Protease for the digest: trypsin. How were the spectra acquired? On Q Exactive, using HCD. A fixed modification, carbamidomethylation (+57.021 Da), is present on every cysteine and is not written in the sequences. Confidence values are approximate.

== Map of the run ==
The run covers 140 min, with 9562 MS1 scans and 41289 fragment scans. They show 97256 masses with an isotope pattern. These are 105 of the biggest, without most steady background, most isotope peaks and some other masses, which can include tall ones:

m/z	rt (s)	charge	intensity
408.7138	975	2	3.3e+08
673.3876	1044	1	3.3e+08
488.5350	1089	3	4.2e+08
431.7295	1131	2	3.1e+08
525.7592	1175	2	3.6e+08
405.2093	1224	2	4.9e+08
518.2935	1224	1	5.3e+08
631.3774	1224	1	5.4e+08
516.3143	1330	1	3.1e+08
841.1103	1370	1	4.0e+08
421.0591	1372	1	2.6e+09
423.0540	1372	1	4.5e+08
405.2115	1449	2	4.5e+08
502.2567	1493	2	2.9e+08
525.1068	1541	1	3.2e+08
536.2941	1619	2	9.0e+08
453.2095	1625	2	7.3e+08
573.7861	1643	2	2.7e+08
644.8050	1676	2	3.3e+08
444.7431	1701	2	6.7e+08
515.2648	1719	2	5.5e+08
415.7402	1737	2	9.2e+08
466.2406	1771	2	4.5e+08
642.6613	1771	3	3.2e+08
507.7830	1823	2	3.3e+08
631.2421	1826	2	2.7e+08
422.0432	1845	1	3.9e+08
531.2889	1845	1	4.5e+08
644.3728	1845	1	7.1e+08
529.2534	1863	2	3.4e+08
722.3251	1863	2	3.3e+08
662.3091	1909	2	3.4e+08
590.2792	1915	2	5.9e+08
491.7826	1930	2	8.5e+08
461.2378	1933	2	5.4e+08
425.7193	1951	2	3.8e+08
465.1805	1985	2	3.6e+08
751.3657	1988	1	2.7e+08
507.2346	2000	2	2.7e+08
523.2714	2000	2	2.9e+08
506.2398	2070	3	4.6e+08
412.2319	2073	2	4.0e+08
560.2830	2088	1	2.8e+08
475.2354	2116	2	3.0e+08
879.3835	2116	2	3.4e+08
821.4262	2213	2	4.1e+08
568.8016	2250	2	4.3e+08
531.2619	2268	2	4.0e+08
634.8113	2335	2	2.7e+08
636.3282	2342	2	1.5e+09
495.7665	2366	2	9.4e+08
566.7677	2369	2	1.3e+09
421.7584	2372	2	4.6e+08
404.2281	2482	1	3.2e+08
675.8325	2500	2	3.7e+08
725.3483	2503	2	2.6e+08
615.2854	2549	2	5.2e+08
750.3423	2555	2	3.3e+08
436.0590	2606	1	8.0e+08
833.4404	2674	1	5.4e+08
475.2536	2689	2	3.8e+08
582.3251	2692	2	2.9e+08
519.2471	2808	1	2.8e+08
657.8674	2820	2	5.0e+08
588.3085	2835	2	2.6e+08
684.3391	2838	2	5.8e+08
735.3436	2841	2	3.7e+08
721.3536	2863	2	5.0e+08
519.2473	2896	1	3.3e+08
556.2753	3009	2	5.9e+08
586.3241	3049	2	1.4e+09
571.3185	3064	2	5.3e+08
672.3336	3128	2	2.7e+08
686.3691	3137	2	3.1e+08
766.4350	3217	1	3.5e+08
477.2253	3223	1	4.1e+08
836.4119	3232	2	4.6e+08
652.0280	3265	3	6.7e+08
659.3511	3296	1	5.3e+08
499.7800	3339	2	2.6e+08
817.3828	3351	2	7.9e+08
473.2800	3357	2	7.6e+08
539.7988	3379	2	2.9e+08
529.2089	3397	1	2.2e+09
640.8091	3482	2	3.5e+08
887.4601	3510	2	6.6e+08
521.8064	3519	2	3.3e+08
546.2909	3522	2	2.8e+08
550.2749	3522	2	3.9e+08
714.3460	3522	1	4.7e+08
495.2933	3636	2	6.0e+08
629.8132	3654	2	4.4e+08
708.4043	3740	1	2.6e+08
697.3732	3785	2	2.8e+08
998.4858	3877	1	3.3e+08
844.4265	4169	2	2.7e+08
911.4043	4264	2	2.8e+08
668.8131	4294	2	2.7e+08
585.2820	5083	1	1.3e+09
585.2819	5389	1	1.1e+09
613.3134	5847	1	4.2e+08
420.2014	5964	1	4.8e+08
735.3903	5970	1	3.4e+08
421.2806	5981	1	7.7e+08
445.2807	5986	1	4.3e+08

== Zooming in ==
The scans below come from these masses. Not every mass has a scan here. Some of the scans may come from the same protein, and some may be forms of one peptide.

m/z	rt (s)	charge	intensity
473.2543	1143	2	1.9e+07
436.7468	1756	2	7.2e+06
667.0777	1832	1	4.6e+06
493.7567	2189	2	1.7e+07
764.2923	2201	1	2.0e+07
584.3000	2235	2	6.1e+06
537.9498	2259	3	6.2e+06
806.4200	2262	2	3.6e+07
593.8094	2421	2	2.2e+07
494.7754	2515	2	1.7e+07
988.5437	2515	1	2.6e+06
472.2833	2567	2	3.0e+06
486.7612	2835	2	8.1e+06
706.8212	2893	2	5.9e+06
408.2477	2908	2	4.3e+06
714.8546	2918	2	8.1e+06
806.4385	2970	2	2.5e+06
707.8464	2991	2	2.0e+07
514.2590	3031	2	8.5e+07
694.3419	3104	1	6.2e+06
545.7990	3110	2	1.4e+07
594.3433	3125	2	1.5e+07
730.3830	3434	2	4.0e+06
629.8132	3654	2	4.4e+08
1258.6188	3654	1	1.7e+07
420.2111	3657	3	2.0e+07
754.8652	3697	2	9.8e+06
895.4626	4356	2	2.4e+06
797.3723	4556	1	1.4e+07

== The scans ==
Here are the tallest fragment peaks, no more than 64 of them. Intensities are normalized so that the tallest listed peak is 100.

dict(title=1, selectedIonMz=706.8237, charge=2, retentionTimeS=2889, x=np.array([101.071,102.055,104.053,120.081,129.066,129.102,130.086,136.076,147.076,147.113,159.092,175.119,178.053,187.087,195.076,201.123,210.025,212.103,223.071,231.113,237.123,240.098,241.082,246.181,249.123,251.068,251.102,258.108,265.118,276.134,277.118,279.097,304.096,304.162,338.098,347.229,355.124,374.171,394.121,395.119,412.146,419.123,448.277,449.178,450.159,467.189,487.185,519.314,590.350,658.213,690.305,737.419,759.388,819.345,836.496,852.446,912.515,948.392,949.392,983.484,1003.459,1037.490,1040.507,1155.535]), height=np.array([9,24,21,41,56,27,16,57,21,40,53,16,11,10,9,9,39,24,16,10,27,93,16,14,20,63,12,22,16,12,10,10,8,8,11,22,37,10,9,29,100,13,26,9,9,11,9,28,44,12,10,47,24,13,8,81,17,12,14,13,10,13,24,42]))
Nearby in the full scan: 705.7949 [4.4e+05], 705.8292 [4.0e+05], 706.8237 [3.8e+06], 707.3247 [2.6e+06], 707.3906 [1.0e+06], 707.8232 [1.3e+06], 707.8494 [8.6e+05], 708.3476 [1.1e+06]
Labelled peaks: y1 at 147.113, y2 at 246.181, y3 at 347.229, y4 at 448.277, y5 at 519.314, y6 at 590.350, y7 at 737.419, y8 at 852.446, y9 at 983.484, y10 at 1040.507, y11 at 1155.535, b2 at 258.108, y1-H2O at 129.102, y1-NH3 at 130.086, b2-H2O at 240.098, b2-NH3 at 241.082, b3-H2O at 355.124, b4-H2O at 412.146, b6-H2O at 658.213, a1 at 102.055, internal-TV at 201.123, internal-DGM at 304.096, internal-DGMD at 419.123, imm. Q at 101.071, imm. M at 104.053, imm. F at 120.081
Match: EQDGMDFAATTVK
P(correct): 99%
Close rivals: none

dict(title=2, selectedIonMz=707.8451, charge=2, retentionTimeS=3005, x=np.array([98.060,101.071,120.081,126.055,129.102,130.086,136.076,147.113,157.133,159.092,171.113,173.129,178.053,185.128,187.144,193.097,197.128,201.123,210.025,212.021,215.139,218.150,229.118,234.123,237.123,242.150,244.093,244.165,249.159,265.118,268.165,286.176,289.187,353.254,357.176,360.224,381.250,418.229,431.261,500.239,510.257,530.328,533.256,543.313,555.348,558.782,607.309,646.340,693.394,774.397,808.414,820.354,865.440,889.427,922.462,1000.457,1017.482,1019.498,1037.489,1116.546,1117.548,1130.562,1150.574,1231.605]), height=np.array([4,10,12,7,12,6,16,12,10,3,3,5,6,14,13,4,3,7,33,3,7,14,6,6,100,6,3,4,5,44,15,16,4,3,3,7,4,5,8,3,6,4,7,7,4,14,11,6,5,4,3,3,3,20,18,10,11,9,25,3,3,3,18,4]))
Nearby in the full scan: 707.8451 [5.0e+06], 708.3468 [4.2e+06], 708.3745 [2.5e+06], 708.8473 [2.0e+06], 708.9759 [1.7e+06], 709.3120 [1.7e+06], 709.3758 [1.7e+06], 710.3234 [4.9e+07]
Labelled peaks: y1 at 147.113, y2 at 218.150, y3 at 289.187, y4 at 360.224, y5 at 431.261, y6 at 530.328, y7 at 693.394, y8 at 808.414, y9 at 865.440, y10 at 922.462, y11 at 1037.489, y12 at 1150.574, b2 at 265.118, y1-H2O at 129.102, y1-NH3 at 130.086, y2-NH3 at 201.123, a2 at 237.123, internal-VA at 171.113, internal-LD at 229.118, internal-VAA at 242.150, imm. Y at 136.076
Match: TYLDGGDYVAAAAK
P(correct): 99%
Close rivals: none

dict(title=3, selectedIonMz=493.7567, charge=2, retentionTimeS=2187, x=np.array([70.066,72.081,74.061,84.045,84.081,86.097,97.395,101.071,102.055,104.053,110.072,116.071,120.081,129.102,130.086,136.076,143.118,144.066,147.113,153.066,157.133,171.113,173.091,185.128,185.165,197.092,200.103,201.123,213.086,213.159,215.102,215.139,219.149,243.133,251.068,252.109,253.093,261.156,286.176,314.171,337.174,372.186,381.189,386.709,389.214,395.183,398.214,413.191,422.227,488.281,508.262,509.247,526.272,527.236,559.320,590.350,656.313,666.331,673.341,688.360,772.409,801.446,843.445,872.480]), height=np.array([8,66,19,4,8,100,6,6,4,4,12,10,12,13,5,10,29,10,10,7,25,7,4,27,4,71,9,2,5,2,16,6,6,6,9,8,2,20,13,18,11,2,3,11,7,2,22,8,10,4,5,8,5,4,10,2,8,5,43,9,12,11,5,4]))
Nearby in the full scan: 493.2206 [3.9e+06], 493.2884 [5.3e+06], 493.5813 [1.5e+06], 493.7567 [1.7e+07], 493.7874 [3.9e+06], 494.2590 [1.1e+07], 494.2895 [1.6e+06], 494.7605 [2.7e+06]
Labelled peaks: y1 at 147.113, y3 at 398.214, y4 at 526.272, y5 at 673.341, y5 2+ at 337.174, y6 at 772.409, y6 2+ at 386.709, b2 at 215.102, b3 at 314.171, y1-H2O at 129.102, y1-NH3 at 130.086, y3-NH3 at 381.189, y4-H2O at 508.262, y4-NH3 at 509.247, y5-NH3 at 656.313, b2-H2O at 197.092, a3 at 286.176, internal-NH at 252.109, internal-FQNH at 527.236, imm. V at 72.081, imm. Q-NH3 at 84.045, imm. K-NH3 at 84.081, imm. Q at 101.071, imm. H at 110.072, imm. F at 120.081
Match: DVVFQNHK
P(correct): 98%
Close rivals: none

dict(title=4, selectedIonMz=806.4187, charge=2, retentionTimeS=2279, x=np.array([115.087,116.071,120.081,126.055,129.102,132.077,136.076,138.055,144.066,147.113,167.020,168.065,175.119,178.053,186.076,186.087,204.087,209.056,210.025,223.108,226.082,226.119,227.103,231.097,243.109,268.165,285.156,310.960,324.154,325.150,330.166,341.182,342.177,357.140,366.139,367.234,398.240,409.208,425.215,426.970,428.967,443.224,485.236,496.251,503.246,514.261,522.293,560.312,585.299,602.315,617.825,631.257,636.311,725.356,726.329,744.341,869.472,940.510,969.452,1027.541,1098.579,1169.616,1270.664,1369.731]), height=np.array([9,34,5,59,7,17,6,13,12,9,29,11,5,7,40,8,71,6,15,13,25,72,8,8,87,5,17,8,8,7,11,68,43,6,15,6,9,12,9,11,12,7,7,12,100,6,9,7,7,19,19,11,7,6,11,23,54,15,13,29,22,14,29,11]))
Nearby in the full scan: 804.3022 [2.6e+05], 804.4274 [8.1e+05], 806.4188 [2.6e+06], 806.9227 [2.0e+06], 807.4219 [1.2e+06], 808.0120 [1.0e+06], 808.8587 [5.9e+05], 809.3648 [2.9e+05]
Labelled peaks: y1 at 147.113, y5 at 503.246, y6 at 602.315, y9 at 869.472, y10 at 940.510, y11 at 1027.541, y12 at 1098.579, y13 at 1169.616, y14 at 1270.664, y15 at 1369.731, b2 at 243.109, b3 at 342.177, b4 at 443.224, b5 at 514.261, b6 at 585.299, y1-H2O at 129.102, y5-H2O at 485.236, b2-NH3 at 226.082, b3-NH3 at 325.150, b4-H2O at 425.215, b5-H2O at 496.251, b8-H2O at 725.356, internal-PAV at 268.165, internal-VPSG at 341.182, internal-PSGD at 357.140, internal-PAVV at 367.234
Match: NQVTAASAPAVVPSGDK
P(correct): 99%
Close rivals: none

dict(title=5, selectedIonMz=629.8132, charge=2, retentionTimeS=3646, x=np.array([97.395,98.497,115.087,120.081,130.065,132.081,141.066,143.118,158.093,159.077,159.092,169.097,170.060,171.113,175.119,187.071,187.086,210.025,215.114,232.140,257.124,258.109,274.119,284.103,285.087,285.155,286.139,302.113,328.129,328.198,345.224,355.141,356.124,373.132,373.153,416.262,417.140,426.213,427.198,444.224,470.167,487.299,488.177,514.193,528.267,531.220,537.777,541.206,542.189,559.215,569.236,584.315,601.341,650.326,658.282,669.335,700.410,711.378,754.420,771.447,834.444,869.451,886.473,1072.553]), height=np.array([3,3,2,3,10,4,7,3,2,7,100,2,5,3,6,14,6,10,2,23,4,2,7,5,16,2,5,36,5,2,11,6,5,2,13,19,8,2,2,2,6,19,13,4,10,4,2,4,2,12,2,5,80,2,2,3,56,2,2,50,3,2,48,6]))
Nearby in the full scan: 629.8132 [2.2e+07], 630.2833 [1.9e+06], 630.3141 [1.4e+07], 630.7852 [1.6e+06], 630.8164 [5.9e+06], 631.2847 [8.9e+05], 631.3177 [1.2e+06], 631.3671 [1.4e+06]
Labelled peaks: y1 at 175.119, y2 at 232.140, y3 at 345.224, y4 at 416.262, y5 at 487.299, y6 at 601.341, y7 at 700.410, y8 at 771.447, y9 at 886.473, y10 at 1072.553, b2 at 187.071, b3 at 373.153, b4 at 488.177, b5 at 559.215, b6 at 658.282, y1-NH3 at 158.093, y2-NH3 at 215.114, y3-NH3 at 328.198, y6-NH3 at 584.315, y8-NH3 at 754.420, y9-NH3 at 869.451, y10-NH3 2+ at 528.267, b3-H2O at 355.141, b4-H2O at 470.167, b5-H2O at 541.206, a2 at 159.077, a5 at 531.220, internal-AV-CO at 143.118, internal-AV at 171.113, internal-NAA at 257.124, internal-DW-CO at 274.119, internal-AVN at 285.155, internal-DAV at 286.139, internal-DW at 302.113, internal-DWD at 417.140, imm. W at 159.092
Match: ADWDAVNAAIGR
P(correct): 99%
Close rivals: none

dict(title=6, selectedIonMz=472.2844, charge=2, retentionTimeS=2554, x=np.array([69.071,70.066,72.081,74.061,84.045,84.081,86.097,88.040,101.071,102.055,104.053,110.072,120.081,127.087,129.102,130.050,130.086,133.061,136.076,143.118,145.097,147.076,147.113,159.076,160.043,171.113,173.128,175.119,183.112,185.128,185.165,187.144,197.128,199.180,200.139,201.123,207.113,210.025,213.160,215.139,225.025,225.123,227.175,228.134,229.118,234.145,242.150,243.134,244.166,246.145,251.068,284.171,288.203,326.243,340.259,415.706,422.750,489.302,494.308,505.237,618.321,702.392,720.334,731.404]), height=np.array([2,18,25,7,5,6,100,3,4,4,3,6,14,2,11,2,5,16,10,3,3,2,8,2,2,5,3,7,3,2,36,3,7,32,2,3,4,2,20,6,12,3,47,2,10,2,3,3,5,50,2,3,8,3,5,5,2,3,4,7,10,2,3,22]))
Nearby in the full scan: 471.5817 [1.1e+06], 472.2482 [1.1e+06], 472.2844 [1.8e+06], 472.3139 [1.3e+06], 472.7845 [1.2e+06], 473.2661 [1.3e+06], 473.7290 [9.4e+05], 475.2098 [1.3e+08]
Labelled peaks: y1 at 175.119, y4 at 505.237, y5 at 618.321, y6 at 731.404, y7 2+ at 422.750, b2 at 213.160, b3 at 326.243, a2 at 185.165, internal-ILL at 340.259, imm. V at 72.081, imm. E-H2O at 84.045, imm. L/I at 86.097, imm. E at 102.055
Match: VILLENSR
P(correct): 55%
Close rivals: none

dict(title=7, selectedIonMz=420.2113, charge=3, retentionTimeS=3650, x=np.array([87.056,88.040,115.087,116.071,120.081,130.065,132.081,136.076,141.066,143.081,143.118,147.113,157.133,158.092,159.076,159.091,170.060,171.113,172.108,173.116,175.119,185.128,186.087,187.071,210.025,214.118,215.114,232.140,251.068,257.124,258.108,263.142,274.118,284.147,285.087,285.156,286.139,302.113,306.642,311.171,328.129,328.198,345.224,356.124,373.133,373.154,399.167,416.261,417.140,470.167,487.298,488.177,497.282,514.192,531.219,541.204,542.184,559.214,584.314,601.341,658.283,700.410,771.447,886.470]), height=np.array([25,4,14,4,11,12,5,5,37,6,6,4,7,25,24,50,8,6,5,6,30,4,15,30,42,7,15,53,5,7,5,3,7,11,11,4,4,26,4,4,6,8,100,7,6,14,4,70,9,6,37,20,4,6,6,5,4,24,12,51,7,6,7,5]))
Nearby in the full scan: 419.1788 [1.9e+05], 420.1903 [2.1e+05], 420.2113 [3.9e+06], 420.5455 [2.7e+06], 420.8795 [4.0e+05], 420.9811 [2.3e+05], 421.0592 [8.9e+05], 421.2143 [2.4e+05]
The same neutral mass as scan 5, at another charge and at about the same time. Shared peaks include that scan's y2, y3, y4, y5, y6, y7, y8 and y9.
Labelled peaks: y1 at 175.119, y2 at 232.140, y3 at 345.224, y3 2+ at 173.116, y4 at 416.261, y5 at 487.298, y6 at 601.341, y7 at 700.410, y8 at 771.447, y9 at 886.470, b2 at 187.071, b3 at 373.154, b4 at 488.177, b5 at 559.214, b6 at 658.283, y1-NH3 at 158.092, y2-NH3 at 215.114, y3-NH3 at 328.198, y6-NH3 at 584.314, b4-H2O at 470.167, b5-H2O at 541.204, a2 at 159.076, a5 at 531.219, internal-AA-CO at 115.087, internal-AA at 143.081, internal-AV-CO at 143.118, internal-AI-CO at 157.133, internal-AV at 171.113, internal-AI at 185.128, internal-NA at 186.087, internal-VN at 214.118, internal-NAA at 257.124, internal-DW-CO at 274.118, internal-AVN at 285.156, internal-DAV at 286.139, internal-DW at 302.113, internal-DWD at 417.140, imm. N at 87.056, imm. D at 88.040, imm. W at 159.091
Match: ADWDAVNAAIGR
P(correct): 99%
Close rivals: none

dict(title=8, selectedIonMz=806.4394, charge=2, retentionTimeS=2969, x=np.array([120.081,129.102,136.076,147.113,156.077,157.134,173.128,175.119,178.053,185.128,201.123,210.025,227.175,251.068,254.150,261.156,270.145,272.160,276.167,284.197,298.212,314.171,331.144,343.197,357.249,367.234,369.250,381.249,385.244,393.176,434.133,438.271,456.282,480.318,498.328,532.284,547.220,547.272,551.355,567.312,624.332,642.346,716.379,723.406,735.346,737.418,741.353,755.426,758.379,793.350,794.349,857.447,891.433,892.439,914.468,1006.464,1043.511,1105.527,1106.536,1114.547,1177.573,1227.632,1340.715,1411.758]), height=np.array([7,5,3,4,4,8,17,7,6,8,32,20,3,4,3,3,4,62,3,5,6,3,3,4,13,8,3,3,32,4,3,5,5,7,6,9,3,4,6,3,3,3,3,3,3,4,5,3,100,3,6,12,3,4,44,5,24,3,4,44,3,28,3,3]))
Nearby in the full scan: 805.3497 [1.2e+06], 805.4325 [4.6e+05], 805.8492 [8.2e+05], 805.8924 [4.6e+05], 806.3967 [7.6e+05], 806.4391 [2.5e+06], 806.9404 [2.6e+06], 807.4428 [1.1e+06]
Labelled peaks: y1 at 175.119, y2 at 276.167, y4 at 532.284, y6 at 758.379, y7 at 857.447, y8 at 914.468, y9 at 1043.511, y10 at 1114.547, y11 at 1227.632, y12 at 1340.715, y13 at 1411.758, b2 at 201.123, b3 at 272.160, b4 at 385.244, b5 at 498.328, b8 at 755.426, y6-NH3 at 741.353, b3-H2O at 254.150, b4-H2O at 367.234, b5-H2O at 480.318, b6-H2O at 551.355, b8-H2O at 737.418, a2 at 173.128, a4 at 357.249, internal-AI-CO at 157.134, internal-AI at 185.128, internal-II at 227.175, internal-VAI at 284.197, internal-AII at 298.212, internal-IAE at 314.171, internal-AIIA at 369.250
Match: TVAIIAEGVPEQQTR
P(correct): 99%
Close rivals: none

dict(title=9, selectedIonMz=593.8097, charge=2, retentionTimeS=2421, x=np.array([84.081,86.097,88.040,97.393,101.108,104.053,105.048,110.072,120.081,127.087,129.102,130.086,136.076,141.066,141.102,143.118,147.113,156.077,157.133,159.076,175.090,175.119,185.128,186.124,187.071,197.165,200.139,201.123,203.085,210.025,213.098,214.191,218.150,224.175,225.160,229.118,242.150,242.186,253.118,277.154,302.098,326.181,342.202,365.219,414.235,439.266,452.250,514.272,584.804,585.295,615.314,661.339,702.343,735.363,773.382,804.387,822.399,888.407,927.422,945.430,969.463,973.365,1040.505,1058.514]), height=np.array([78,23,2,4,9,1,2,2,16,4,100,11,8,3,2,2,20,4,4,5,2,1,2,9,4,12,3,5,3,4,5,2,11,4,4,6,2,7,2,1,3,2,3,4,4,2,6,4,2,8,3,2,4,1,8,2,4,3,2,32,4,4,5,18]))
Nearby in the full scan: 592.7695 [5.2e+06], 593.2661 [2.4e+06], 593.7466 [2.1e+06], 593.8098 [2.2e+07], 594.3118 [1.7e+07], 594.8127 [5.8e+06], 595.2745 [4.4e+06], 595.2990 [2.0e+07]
Labelled peaks: y1 at 147.113, y2 at 218.150, y3 at 365.219, y4 at 452.250, y5 at 615.314, y6 at 702.343, y7 at 773.382, y8 at 888.407, y9 at 945.430, y10 at 1058.514, b2 at 242.186, b4 at 414.235, b7 at 735.363, b8 at 822.399, b9 at 969.463, b10 at 1040.505, y1-H2O at 129.102, y1-NH3 at 130.086, y2-H2O at 200.139, y2-NH3 at 201.123, y9-H2O at 927.422, b2-H2O at 224.175, b2-NH3 at 225.160, b8-H2O at 804.387, a1 at 101.108, a2 at 214.191, precursor-H2O 2+ at 584.804, precursor-NH3 2+ at 585.295, internal-AS-H2O at 141.066, internal-AS at 159.076, internal-DA at 187.071, imm. K-NH3 at 84.081, imm. L/I at 86.097, imm. D at 88.040, imm. F at 120.081, imm. Y at 136.076
Match: KLGDASYSFAK
P(correct): 99%
Close rivals: none

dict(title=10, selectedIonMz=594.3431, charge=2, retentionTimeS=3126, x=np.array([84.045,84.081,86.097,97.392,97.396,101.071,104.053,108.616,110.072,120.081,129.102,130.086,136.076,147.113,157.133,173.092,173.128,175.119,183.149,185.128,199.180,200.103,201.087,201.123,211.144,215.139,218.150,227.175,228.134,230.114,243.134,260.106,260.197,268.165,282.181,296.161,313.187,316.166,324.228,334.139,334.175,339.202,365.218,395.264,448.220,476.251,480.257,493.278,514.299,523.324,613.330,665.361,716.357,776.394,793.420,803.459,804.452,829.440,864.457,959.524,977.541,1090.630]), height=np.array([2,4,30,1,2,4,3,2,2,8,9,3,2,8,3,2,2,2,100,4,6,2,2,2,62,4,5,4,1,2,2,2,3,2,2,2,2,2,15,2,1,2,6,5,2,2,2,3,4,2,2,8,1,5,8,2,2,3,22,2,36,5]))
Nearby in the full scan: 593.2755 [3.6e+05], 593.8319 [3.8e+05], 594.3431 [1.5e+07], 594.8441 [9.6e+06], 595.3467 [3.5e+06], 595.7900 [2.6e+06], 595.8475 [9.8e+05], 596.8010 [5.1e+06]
Labelled peaks: y1 at 147.113, y2 at 218.150, y3 at 365.218, y4 at 493.278, y6 at 665.361, y7 at 793.420, y8 at 864.457, y9 at 977.541, y10 at 1090.630, b2 at 211.144, b3 at 324.228, b4 at 395.264, b5 at 523.324, y1-H2O at 129.102, y1-NH3 at 130.086, y2-NH3 at 201.123, y4-NH3 at 476.251, y7-NH3 at 776.394, y9-H2O at 959.524, a2 at 183.149, internal-LA-CO at 157.133, internal-AT at 173.092, internal-LA at 185.128, internal-IL-CO at 199.180, internal-AQ at 200.103, internal-IL at 227.175, internal-TQ at 230.114, internal-LAQ at 313.187, internal-ATQF at 448.220, imm. Q-NH3 at 84.045, imm. K-NH3 at 84.081, imm. L/I at 86.097, imm. Q at 101.071, imm. F at 120.081
Match: PILAQATQFAK
P(correct): 99%
Close rivals: none

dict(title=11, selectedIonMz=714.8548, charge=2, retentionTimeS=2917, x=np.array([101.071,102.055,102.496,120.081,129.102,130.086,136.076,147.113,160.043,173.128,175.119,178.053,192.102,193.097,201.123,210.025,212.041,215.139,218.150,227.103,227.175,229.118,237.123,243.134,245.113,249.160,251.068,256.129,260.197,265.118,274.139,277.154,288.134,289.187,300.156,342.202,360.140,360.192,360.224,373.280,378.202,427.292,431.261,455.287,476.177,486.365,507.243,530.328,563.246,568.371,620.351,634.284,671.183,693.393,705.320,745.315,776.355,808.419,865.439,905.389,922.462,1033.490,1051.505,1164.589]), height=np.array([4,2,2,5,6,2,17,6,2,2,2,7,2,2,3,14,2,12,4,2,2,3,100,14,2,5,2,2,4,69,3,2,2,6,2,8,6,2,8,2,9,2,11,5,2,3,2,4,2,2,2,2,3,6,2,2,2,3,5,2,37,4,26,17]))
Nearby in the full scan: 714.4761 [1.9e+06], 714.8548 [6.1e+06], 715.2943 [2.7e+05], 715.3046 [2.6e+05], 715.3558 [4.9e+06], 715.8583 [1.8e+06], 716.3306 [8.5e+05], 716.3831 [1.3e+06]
Labelled peaks: none
Match: unassigned

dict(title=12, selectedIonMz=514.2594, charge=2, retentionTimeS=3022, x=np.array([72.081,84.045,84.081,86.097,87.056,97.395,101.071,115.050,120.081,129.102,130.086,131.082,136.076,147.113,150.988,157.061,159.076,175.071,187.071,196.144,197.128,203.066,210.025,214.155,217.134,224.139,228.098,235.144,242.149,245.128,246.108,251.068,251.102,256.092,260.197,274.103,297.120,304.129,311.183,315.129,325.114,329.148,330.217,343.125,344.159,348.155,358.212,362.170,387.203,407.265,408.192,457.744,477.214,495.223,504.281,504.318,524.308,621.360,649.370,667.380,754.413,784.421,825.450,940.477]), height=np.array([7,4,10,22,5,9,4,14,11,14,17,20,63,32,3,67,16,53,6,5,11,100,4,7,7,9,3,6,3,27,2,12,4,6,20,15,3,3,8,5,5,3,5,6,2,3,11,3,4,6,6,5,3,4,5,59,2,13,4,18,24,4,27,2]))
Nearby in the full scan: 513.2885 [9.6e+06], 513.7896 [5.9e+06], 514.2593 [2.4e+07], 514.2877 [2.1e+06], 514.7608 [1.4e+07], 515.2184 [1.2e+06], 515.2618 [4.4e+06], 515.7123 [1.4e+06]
Labelled peaks: y1 at 147.113, y2 at 260.197, y3 at 407.265, y4 at 504.318, y5 at 667.380, y6 at 754.413, y7 at 825.450, y8 at 940.477, b2 at 203.066, b3 at 274.103, y1-H2O at 129.102, y1-NH3 at 130.086, b3-H2O at 256.092, b4-H2O at 343.125, a2 at 175.071, a3 at 246.108, internal-AS-CO at 131.082, internal-AS at 159.076, internal-DA at 187.071, internal-PF-CO at 217.134, internal-PF at 245.128, internal-SY at 251.102, internal-SYP at 348.155, internal-PFI at 358.212, internal-YPF at 408.192, internal-SYPF at 495.223, imm. K-NH3 at 84.081, imm. L/I at 86.097, imm. F at 120.081, imm. Y at 136.076
Match: SDASYPFIK
P(correct): 50%
Close rivals: SDASYPFLK - 50%
Mass alone cannot separate the I and L versions.

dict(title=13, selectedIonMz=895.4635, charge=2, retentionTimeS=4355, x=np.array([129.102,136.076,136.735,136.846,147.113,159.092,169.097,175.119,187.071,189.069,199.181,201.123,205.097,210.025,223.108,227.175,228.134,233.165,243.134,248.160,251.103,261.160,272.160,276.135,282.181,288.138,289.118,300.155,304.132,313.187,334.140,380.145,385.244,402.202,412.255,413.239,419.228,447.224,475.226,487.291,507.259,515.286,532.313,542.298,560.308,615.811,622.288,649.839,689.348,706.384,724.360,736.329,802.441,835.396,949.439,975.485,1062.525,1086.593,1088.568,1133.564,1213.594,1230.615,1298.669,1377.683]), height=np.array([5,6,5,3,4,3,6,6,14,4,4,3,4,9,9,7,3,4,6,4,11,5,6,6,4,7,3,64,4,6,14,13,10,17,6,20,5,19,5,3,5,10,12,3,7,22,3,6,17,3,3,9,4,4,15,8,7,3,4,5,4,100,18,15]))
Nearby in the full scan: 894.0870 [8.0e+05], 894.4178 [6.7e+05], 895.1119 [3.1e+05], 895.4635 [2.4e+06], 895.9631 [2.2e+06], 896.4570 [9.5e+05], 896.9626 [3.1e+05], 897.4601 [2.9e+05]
Labelled peaks: y1 at 147.113, y2 at 248.160, y4 at 507.259, y5 at 622.288, y6 at 736.329, y7 at 835.396, y8 at 949.439, y8 2+ at 475.226, y9 at 1062.525, y10 at 1133.564, y11 at 1230.615, y11 2+ at 615.811, y12 at 1377.683, y12 2+ at 689.348, b2 at 187.071, b3 at 300.155, b4 at 413.239, b5 at 560.308, y1-H2O at 129.102, y11-NH3 at 1213.594, b5-H2O at 542.298, a3 at 272.160, a4 at 385.244, a5 at 532.313, internal-PA at 169.097, internal-LL-CO at 199.181, internal-VT at 201.123, internal-LL at 227.175, internal-IN at 228.134, internal-LF-CO at 233.165, internal-EL at 243.134, internal-LF at 261.160, internal-PAI at 282.181
Match: GELLFPAINVNDCVTK
P(correct): 99%
Close rivals: none

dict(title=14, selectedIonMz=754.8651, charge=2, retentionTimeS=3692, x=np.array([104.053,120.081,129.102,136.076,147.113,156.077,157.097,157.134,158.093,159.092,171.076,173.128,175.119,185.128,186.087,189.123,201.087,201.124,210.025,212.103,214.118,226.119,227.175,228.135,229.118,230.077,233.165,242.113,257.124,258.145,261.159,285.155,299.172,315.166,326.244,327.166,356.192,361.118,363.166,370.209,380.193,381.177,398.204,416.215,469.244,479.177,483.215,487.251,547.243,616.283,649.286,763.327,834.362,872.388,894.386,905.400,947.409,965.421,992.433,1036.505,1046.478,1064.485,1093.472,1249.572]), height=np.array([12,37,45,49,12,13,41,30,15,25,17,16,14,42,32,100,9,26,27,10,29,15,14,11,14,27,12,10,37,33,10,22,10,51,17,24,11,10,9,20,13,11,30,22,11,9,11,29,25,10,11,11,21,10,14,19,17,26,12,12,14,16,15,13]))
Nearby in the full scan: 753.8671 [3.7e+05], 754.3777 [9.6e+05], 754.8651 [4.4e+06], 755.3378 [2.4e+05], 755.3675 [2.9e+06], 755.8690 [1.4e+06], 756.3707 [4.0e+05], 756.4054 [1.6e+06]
Labelled peaks: y2 at 189.123, b2 at 157.097, b3 at 258.145, b5 at 416.215, b6 at 487.251, b9 at 894.386, b10 at 965.421, b11 at 1064.485, b13 at 1249.572, b4-H2O at 327.166, b5-H2O at 398.204, b6-H2O at 469.244, b10-H2O at 947.409, b11-H2O at 1046.478, a2 at 129.102, internal-NAA at 257.124, internal-AVN at 285.155, internal-AVNA at 356.192, internal-NAAL at 370.209, internal-ADYE at 479.177, imm. Y at 136.076
Match: GVTSAADYEAVNAALG
P(correct): 50%
Close rivals: GVTSAADYEAVNAAIG - 50%
Mass alone cannot separate the I and L versions.

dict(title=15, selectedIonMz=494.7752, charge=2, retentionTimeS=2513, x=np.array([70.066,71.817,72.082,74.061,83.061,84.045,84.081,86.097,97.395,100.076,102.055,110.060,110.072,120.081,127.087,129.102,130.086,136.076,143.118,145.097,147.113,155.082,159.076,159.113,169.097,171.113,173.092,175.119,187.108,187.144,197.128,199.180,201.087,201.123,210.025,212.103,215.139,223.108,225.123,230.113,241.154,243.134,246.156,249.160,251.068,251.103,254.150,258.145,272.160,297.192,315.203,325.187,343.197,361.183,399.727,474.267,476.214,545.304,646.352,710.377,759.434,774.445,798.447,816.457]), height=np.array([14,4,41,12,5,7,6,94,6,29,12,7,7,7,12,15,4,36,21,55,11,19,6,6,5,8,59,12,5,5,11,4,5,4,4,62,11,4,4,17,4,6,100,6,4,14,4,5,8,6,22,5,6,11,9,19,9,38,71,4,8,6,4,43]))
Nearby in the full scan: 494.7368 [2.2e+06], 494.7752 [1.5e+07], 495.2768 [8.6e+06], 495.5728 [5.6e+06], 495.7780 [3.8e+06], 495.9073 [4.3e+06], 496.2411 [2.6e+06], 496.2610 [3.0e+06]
Labelled peaks: y1 at 175.119, y2 at 246.156, y3 at 361.183, y4 at 474.267, y5 at 545.304, y6 at 646.352, y7 at 759.434, y8 at 816.457, b2 at 173.092, b3 at 230.113, b4 at 343.197, y8-H2O at 798.447, y8-H2O 2+ at 399.727, b2-H2O at 155.082, b3-H2O at 212.103, b4-H2O at 325.187, a2 at 145.097, a4 at 315.203, internal-GL-CO at 143.118, internal-TG at 159.076, internal-GL at 171.113, internal-LT-CO at 187.144, internal-LT-H2O at 197.128, internal-LT at 215.139, internal-TGL-H2O at 254.150, internal-TGL at 272.160, imm. T at 74.061, imm. L/I at 86.097
Match: ATGLTALDAR
P(correct): 99%
Close rivals: none

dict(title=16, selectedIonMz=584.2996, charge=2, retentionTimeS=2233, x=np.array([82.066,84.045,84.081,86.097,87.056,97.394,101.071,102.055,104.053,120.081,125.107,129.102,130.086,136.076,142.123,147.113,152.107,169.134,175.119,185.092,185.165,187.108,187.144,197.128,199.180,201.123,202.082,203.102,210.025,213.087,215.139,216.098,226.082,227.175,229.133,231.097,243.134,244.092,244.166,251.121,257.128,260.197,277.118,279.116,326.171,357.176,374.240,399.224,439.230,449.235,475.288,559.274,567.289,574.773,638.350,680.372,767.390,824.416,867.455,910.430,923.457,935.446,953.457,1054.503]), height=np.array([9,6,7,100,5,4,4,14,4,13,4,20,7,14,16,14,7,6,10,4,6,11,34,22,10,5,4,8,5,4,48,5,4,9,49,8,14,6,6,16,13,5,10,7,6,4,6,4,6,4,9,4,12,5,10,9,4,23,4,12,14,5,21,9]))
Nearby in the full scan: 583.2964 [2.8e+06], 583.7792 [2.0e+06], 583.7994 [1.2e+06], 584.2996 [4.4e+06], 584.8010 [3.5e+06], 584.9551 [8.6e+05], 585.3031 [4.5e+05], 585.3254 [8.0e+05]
Labelled peaks: y1 at 147.113, y2 at 260.197, y3 at 374.240, y4 at 475.288, y5 at 638.350, y6 at 767.390, y7 at 824.416, y8 at 953.457, y9 at 1054.503, b2 at 215.139, y1-H2O at 129.102, y1-NH3 at 130.086, y8-H2O at 935.446, b2-H2O at 197.128, b3-H2O at 326.171, a2 at 187.144, internal-TE-CO at 203.102, internal-TE-H2O at 213.087, internal-TN at 216.098, internal-TE at 231.097, imm. E-H2O at 84.045, imm. K-NH3 at 84.081, imm. L/I at 86.097, imm. N at 87.056, imm. E at 102.055, imm. Y at 136.076
Match: LTEGEYTNIK
P(correct): 99%
Close rivals: none

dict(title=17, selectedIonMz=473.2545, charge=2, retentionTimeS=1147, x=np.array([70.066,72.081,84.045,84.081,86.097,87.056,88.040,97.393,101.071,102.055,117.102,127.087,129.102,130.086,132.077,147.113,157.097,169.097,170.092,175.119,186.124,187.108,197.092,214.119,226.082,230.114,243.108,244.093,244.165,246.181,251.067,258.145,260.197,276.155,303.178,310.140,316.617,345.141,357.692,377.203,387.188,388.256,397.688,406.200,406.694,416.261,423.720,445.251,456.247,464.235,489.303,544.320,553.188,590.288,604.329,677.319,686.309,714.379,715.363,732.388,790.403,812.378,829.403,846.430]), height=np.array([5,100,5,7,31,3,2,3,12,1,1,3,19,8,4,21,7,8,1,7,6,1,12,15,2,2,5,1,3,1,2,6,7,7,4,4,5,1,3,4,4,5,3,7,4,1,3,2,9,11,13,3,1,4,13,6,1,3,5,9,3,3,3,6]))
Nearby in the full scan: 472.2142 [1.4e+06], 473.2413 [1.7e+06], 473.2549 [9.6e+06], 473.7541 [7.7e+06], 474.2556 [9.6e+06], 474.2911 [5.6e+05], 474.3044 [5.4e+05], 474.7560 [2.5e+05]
Labelled peaks: y1 at 147.113, y6 at 604.329, y7 at 732.388, y8 at 846.430, y8 2+ at 423.720, b2 at 214.119, y1-H2O at 129.102, y1-NH3 at 130.086, y2-NH3 at 187.108, y3-NH3 at 258.145, y7-H2O at 714.379, y7-NH3 at 715.363, y7-H2O 2+ at 357.692, y8-NH3 at 829.403, b2-NH3 at 197.092, a2 at 186.124, internal-TAG at 230.114, internal-NQ at 243.108, internal-DTAG at 345.141, imm. V at 72.081, imm. Q-NH3 at 84.045, imm. K-NH3 at 84.081, imm. L/I at 86.097, imm. N at 87.056, imm. D at 88.040, imm. Q at 101.071
Match: VNQLDTAGK
P(correct): 75%
Close rivals: none

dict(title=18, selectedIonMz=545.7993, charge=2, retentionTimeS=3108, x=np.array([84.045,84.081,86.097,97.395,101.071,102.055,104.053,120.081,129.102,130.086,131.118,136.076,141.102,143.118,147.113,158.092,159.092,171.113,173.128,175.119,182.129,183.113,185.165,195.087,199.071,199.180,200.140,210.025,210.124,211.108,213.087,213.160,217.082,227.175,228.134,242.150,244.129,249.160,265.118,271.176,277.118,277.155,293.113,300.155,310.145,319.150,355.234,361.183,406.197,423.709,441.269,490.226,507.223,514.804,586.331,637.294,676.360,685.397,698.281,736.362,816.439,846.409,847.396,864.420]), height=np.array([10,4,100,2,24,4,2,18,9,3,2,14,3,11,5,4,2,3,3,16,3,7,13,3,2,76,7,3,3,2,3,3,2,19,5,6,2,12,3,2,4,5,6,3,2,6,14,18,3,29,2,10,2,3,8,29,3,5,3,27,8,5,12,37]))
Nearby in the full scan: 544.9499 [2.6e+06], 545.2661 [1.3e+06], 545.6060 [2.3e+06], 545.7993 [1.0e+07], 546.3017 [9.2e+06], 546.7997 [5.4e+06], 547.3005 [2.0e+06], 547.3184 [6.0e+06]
Labelled peaks: y1 at 175.119, y3 at 361.183, y4 at 490.226, y5 at 637.294, y5 2+ at 319.150, y6 at 736.362, y7 at 864.420, b2 at 227.175, b3 at 355.234, y1-NH3 at 158.092, y5-H2O 2+ at 310.145, y7-H2O at 846.409, y7-NH3 at 847.396, y7-H2O 2+ at 423.709, a2 at 199.180, internal-QV-CO at 200.140, internal-QV at 228.134, internal-IQ at 242.150, internal-FE at 277.118, imm. E-H2O at 84.045, imm. L/I at 86.097, imm. Q at 101.071, imm. E at 102.055, imm. F at 120.081
Match: LIQVFEGER
P(correct): 99%
Close rivals: none
Protein: Heat shock protein 70 (PLOB_00036276, A0ABN8P3B1)

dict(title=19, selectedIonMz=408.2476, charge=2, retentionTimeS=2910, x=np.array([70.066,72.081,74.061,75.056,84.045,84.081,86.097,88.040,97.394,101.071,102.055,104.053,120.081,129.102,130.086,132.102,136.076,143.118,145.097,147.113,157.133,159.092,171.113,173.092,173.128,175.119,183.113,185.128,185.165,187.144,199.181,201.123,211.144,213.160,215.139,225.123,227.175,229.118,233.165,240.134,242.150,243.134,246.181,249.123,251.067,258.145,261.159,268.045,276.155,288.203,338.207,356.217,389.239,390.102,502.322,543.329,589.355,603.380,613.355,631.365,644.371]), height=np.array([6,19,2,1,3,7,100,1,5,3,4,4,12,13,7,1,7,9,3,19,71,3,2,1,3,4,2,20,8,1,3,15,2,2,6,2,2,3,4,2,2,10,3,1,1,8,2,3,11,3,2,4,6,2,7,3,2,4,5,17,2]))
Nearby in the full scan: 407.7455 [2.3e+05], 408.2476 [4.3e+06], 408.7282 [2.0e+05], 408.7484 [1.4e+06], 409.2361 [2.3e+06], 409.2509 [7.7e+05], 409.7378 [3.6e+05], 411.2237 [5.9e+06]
Labelled peaks: y1 at 147.113, y2 at 276.155, y3 at 389.239, y4 at 502.322, y5 at 631.365, b2 at 185.128, y1-H2O at 129.102, y1-NH3 at 130.086, y2-H2O at 258.145, y5-H2O at 613.355, a2 at 157.133, internal-LL-CO at 199.181, internal-LE-CO at 215.139, internal-LE-H2O at 225.123, internal-LL at 227.175, internal-LE at 243.134, internal-LEL-H2O at 338.207, internal-LEL at 356.217, imm. E-H2O at 84.045, imm. K-NH3 at 84.081, imm. L/I at 86.097, imm. E at 102.055
Match: ALELLEK
P(correct): 90%
Close rivals: none
Protein: alanine transaminase (PLOB_00015229, A0ABN8R883)

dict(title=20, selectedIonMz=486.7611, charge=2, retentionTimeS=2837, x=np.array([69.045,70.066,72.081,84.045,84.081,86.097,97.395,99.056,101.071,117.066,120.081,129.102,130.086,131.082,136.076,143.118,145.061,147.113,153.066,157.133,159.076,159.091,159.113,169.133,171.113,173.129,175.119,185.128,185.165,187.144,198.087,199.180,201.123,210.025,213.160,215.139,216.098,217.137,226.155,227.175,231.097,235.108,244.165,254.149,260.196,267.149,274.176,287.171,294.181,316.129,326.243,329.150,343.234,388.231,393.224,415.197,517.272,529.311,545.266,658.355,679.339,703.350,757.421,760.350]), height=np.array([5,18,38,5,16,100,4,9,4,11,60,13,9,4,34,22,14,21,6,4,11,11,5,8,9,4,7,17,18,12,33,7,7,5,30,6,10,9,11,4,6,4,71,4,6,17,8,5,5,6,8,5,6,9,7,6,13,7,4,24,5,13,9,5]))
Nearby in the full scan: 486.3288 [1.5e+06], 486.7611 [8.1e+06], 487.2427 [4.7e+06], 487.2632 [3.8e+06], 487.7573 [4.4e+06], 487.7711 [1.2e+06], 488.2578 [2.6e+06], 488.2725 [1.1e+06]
Labelled peaks: y1 at 147.113, y2 at 244.165, y3 at 343.234, y4 at 529.311, y6 at 757.421, b2 at 145.061, b3 at 216.098, y1-H2O at 129.102, y1-NH3 at 130.086, y2-H2O at 226.155, b3-H2O at 198.087, a2 at 117.066, internal-SA-CO at 131.082, internal-AL-CO at 157.133, internal-SA at 159.076, internal-AL at 185.128, internal-LDW at 415.197, imm. P at 70.066, imm. V at 72.081, imm. K-NH3 at 84.081, imm. L/I at 86.097, imm. W at 159.091
Match: GSALDWVPK
P(correct): 95%
Close rivals: none

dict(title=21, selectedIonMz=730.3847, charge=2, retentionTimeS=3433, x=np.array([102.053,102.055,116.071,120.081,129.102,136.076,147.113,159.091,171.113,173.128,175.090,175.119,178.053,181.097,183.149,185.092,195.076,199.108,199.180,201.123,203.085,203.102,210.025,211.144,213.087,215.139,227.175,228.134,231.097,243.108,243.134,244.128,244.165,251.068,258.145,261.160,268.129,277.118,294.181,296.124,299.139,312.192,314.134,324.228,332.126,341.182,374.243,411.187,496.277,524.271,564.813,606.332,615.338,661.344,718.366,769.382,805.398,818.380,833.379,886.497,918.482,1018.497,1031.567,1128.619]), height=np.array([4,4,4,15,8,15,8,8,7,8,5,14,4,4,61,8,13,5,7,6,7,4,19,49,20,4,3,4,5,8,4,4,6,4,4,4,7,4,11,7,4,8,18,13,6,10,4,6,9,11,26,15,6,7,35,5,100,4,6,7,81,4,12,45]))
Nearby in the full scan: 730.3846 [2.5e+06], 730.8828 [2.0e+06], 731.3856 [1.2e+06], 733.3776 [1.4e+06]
Labelled peaks: y1 at 175.119, y6 at 661.344, y7 at 718.366, y8 at 805.398, y9 at 918.482, y10 at 1031.567, y11 at 1128.619, y11 2+ at 564.813, y12 2+ at 615.338, b2 at 231.097, y12-H2O 2+ at 606.332, b2-H2O at 213.087, b3-H2O at 314.134, b4-H2O at 411.187, b5-H2O at 524.271, a1 at 102.055, a2 at 203.102, internal-TP-CO at 171.113, internal-IS-CO at 173.128, internal-TP-H2O at 181.097, internal-PI-CO at 183.149, internal-TP at 199.108, internal-II-CO at 199.180, internal-IS at 201.123, internal-PI at 211.144, internal-II at 227.175, internal-ISG at 258.145, internal-TPI-H2O at 294.181, internal-TPI at 312.192, internal-PII at 324.228
Match: ETTPIISGGMNALR
P(correct): 99%
Close rivals: none

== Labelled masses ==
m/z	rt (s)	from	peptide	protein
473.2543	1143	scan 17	VNQLDTAGK (uncertain)	-
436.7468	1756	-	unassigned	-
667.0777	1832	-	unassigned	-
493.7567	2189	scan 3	DVVFQNHK	-
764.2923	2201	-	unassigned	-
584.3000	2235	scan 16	LTEGEYTNIK	-
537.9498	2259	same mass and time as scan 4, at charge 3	NQVTAASAPAVVPSGDK	-
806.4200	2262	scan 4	NQVTAASAPAVVPSGDK	-
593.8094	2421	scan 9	KLGDASYSFAK	-
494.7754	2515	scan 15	ATGLTALDAR	-
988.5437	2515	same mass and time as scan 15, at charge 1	ATGLTALDAR	-
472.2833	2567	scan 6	VILLENSR (uncertain)	-
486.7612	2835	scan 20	GSALDWVPK	-
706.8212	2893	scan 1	EQDGMDFAATTVK	-
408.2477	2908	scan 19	ALELLEK	alanine transaminase (A0ABN8R883)
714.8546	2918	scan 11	unassigned	-
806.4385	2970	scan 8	TVAIIAEGVPEQQTR	-
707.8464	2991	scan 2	TYLDGGDYVAAAAK	-
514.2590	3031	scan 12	SDASYPFIK (I or L uncertain)	-
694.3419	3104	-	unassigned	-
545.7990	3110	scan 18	LIQVFEGER	Heat shock protein 70 (A0ABN8P3B1)
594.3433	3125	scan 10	PILAQATQFAK	-
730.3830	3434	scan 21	ETTPIISGGMNALR	-
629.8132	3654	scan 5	ADWDAVNAAIGR	-
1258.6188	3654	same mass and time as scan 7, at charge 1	ADWDAVNAAIGR	-
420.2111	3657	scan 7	ADWDAVNAAIGR	-
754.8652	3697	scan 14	GVTSAADYEAVNAALG (I or L uncertain)	-
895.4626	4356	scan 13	GELLFPAINVNDCVTK	-
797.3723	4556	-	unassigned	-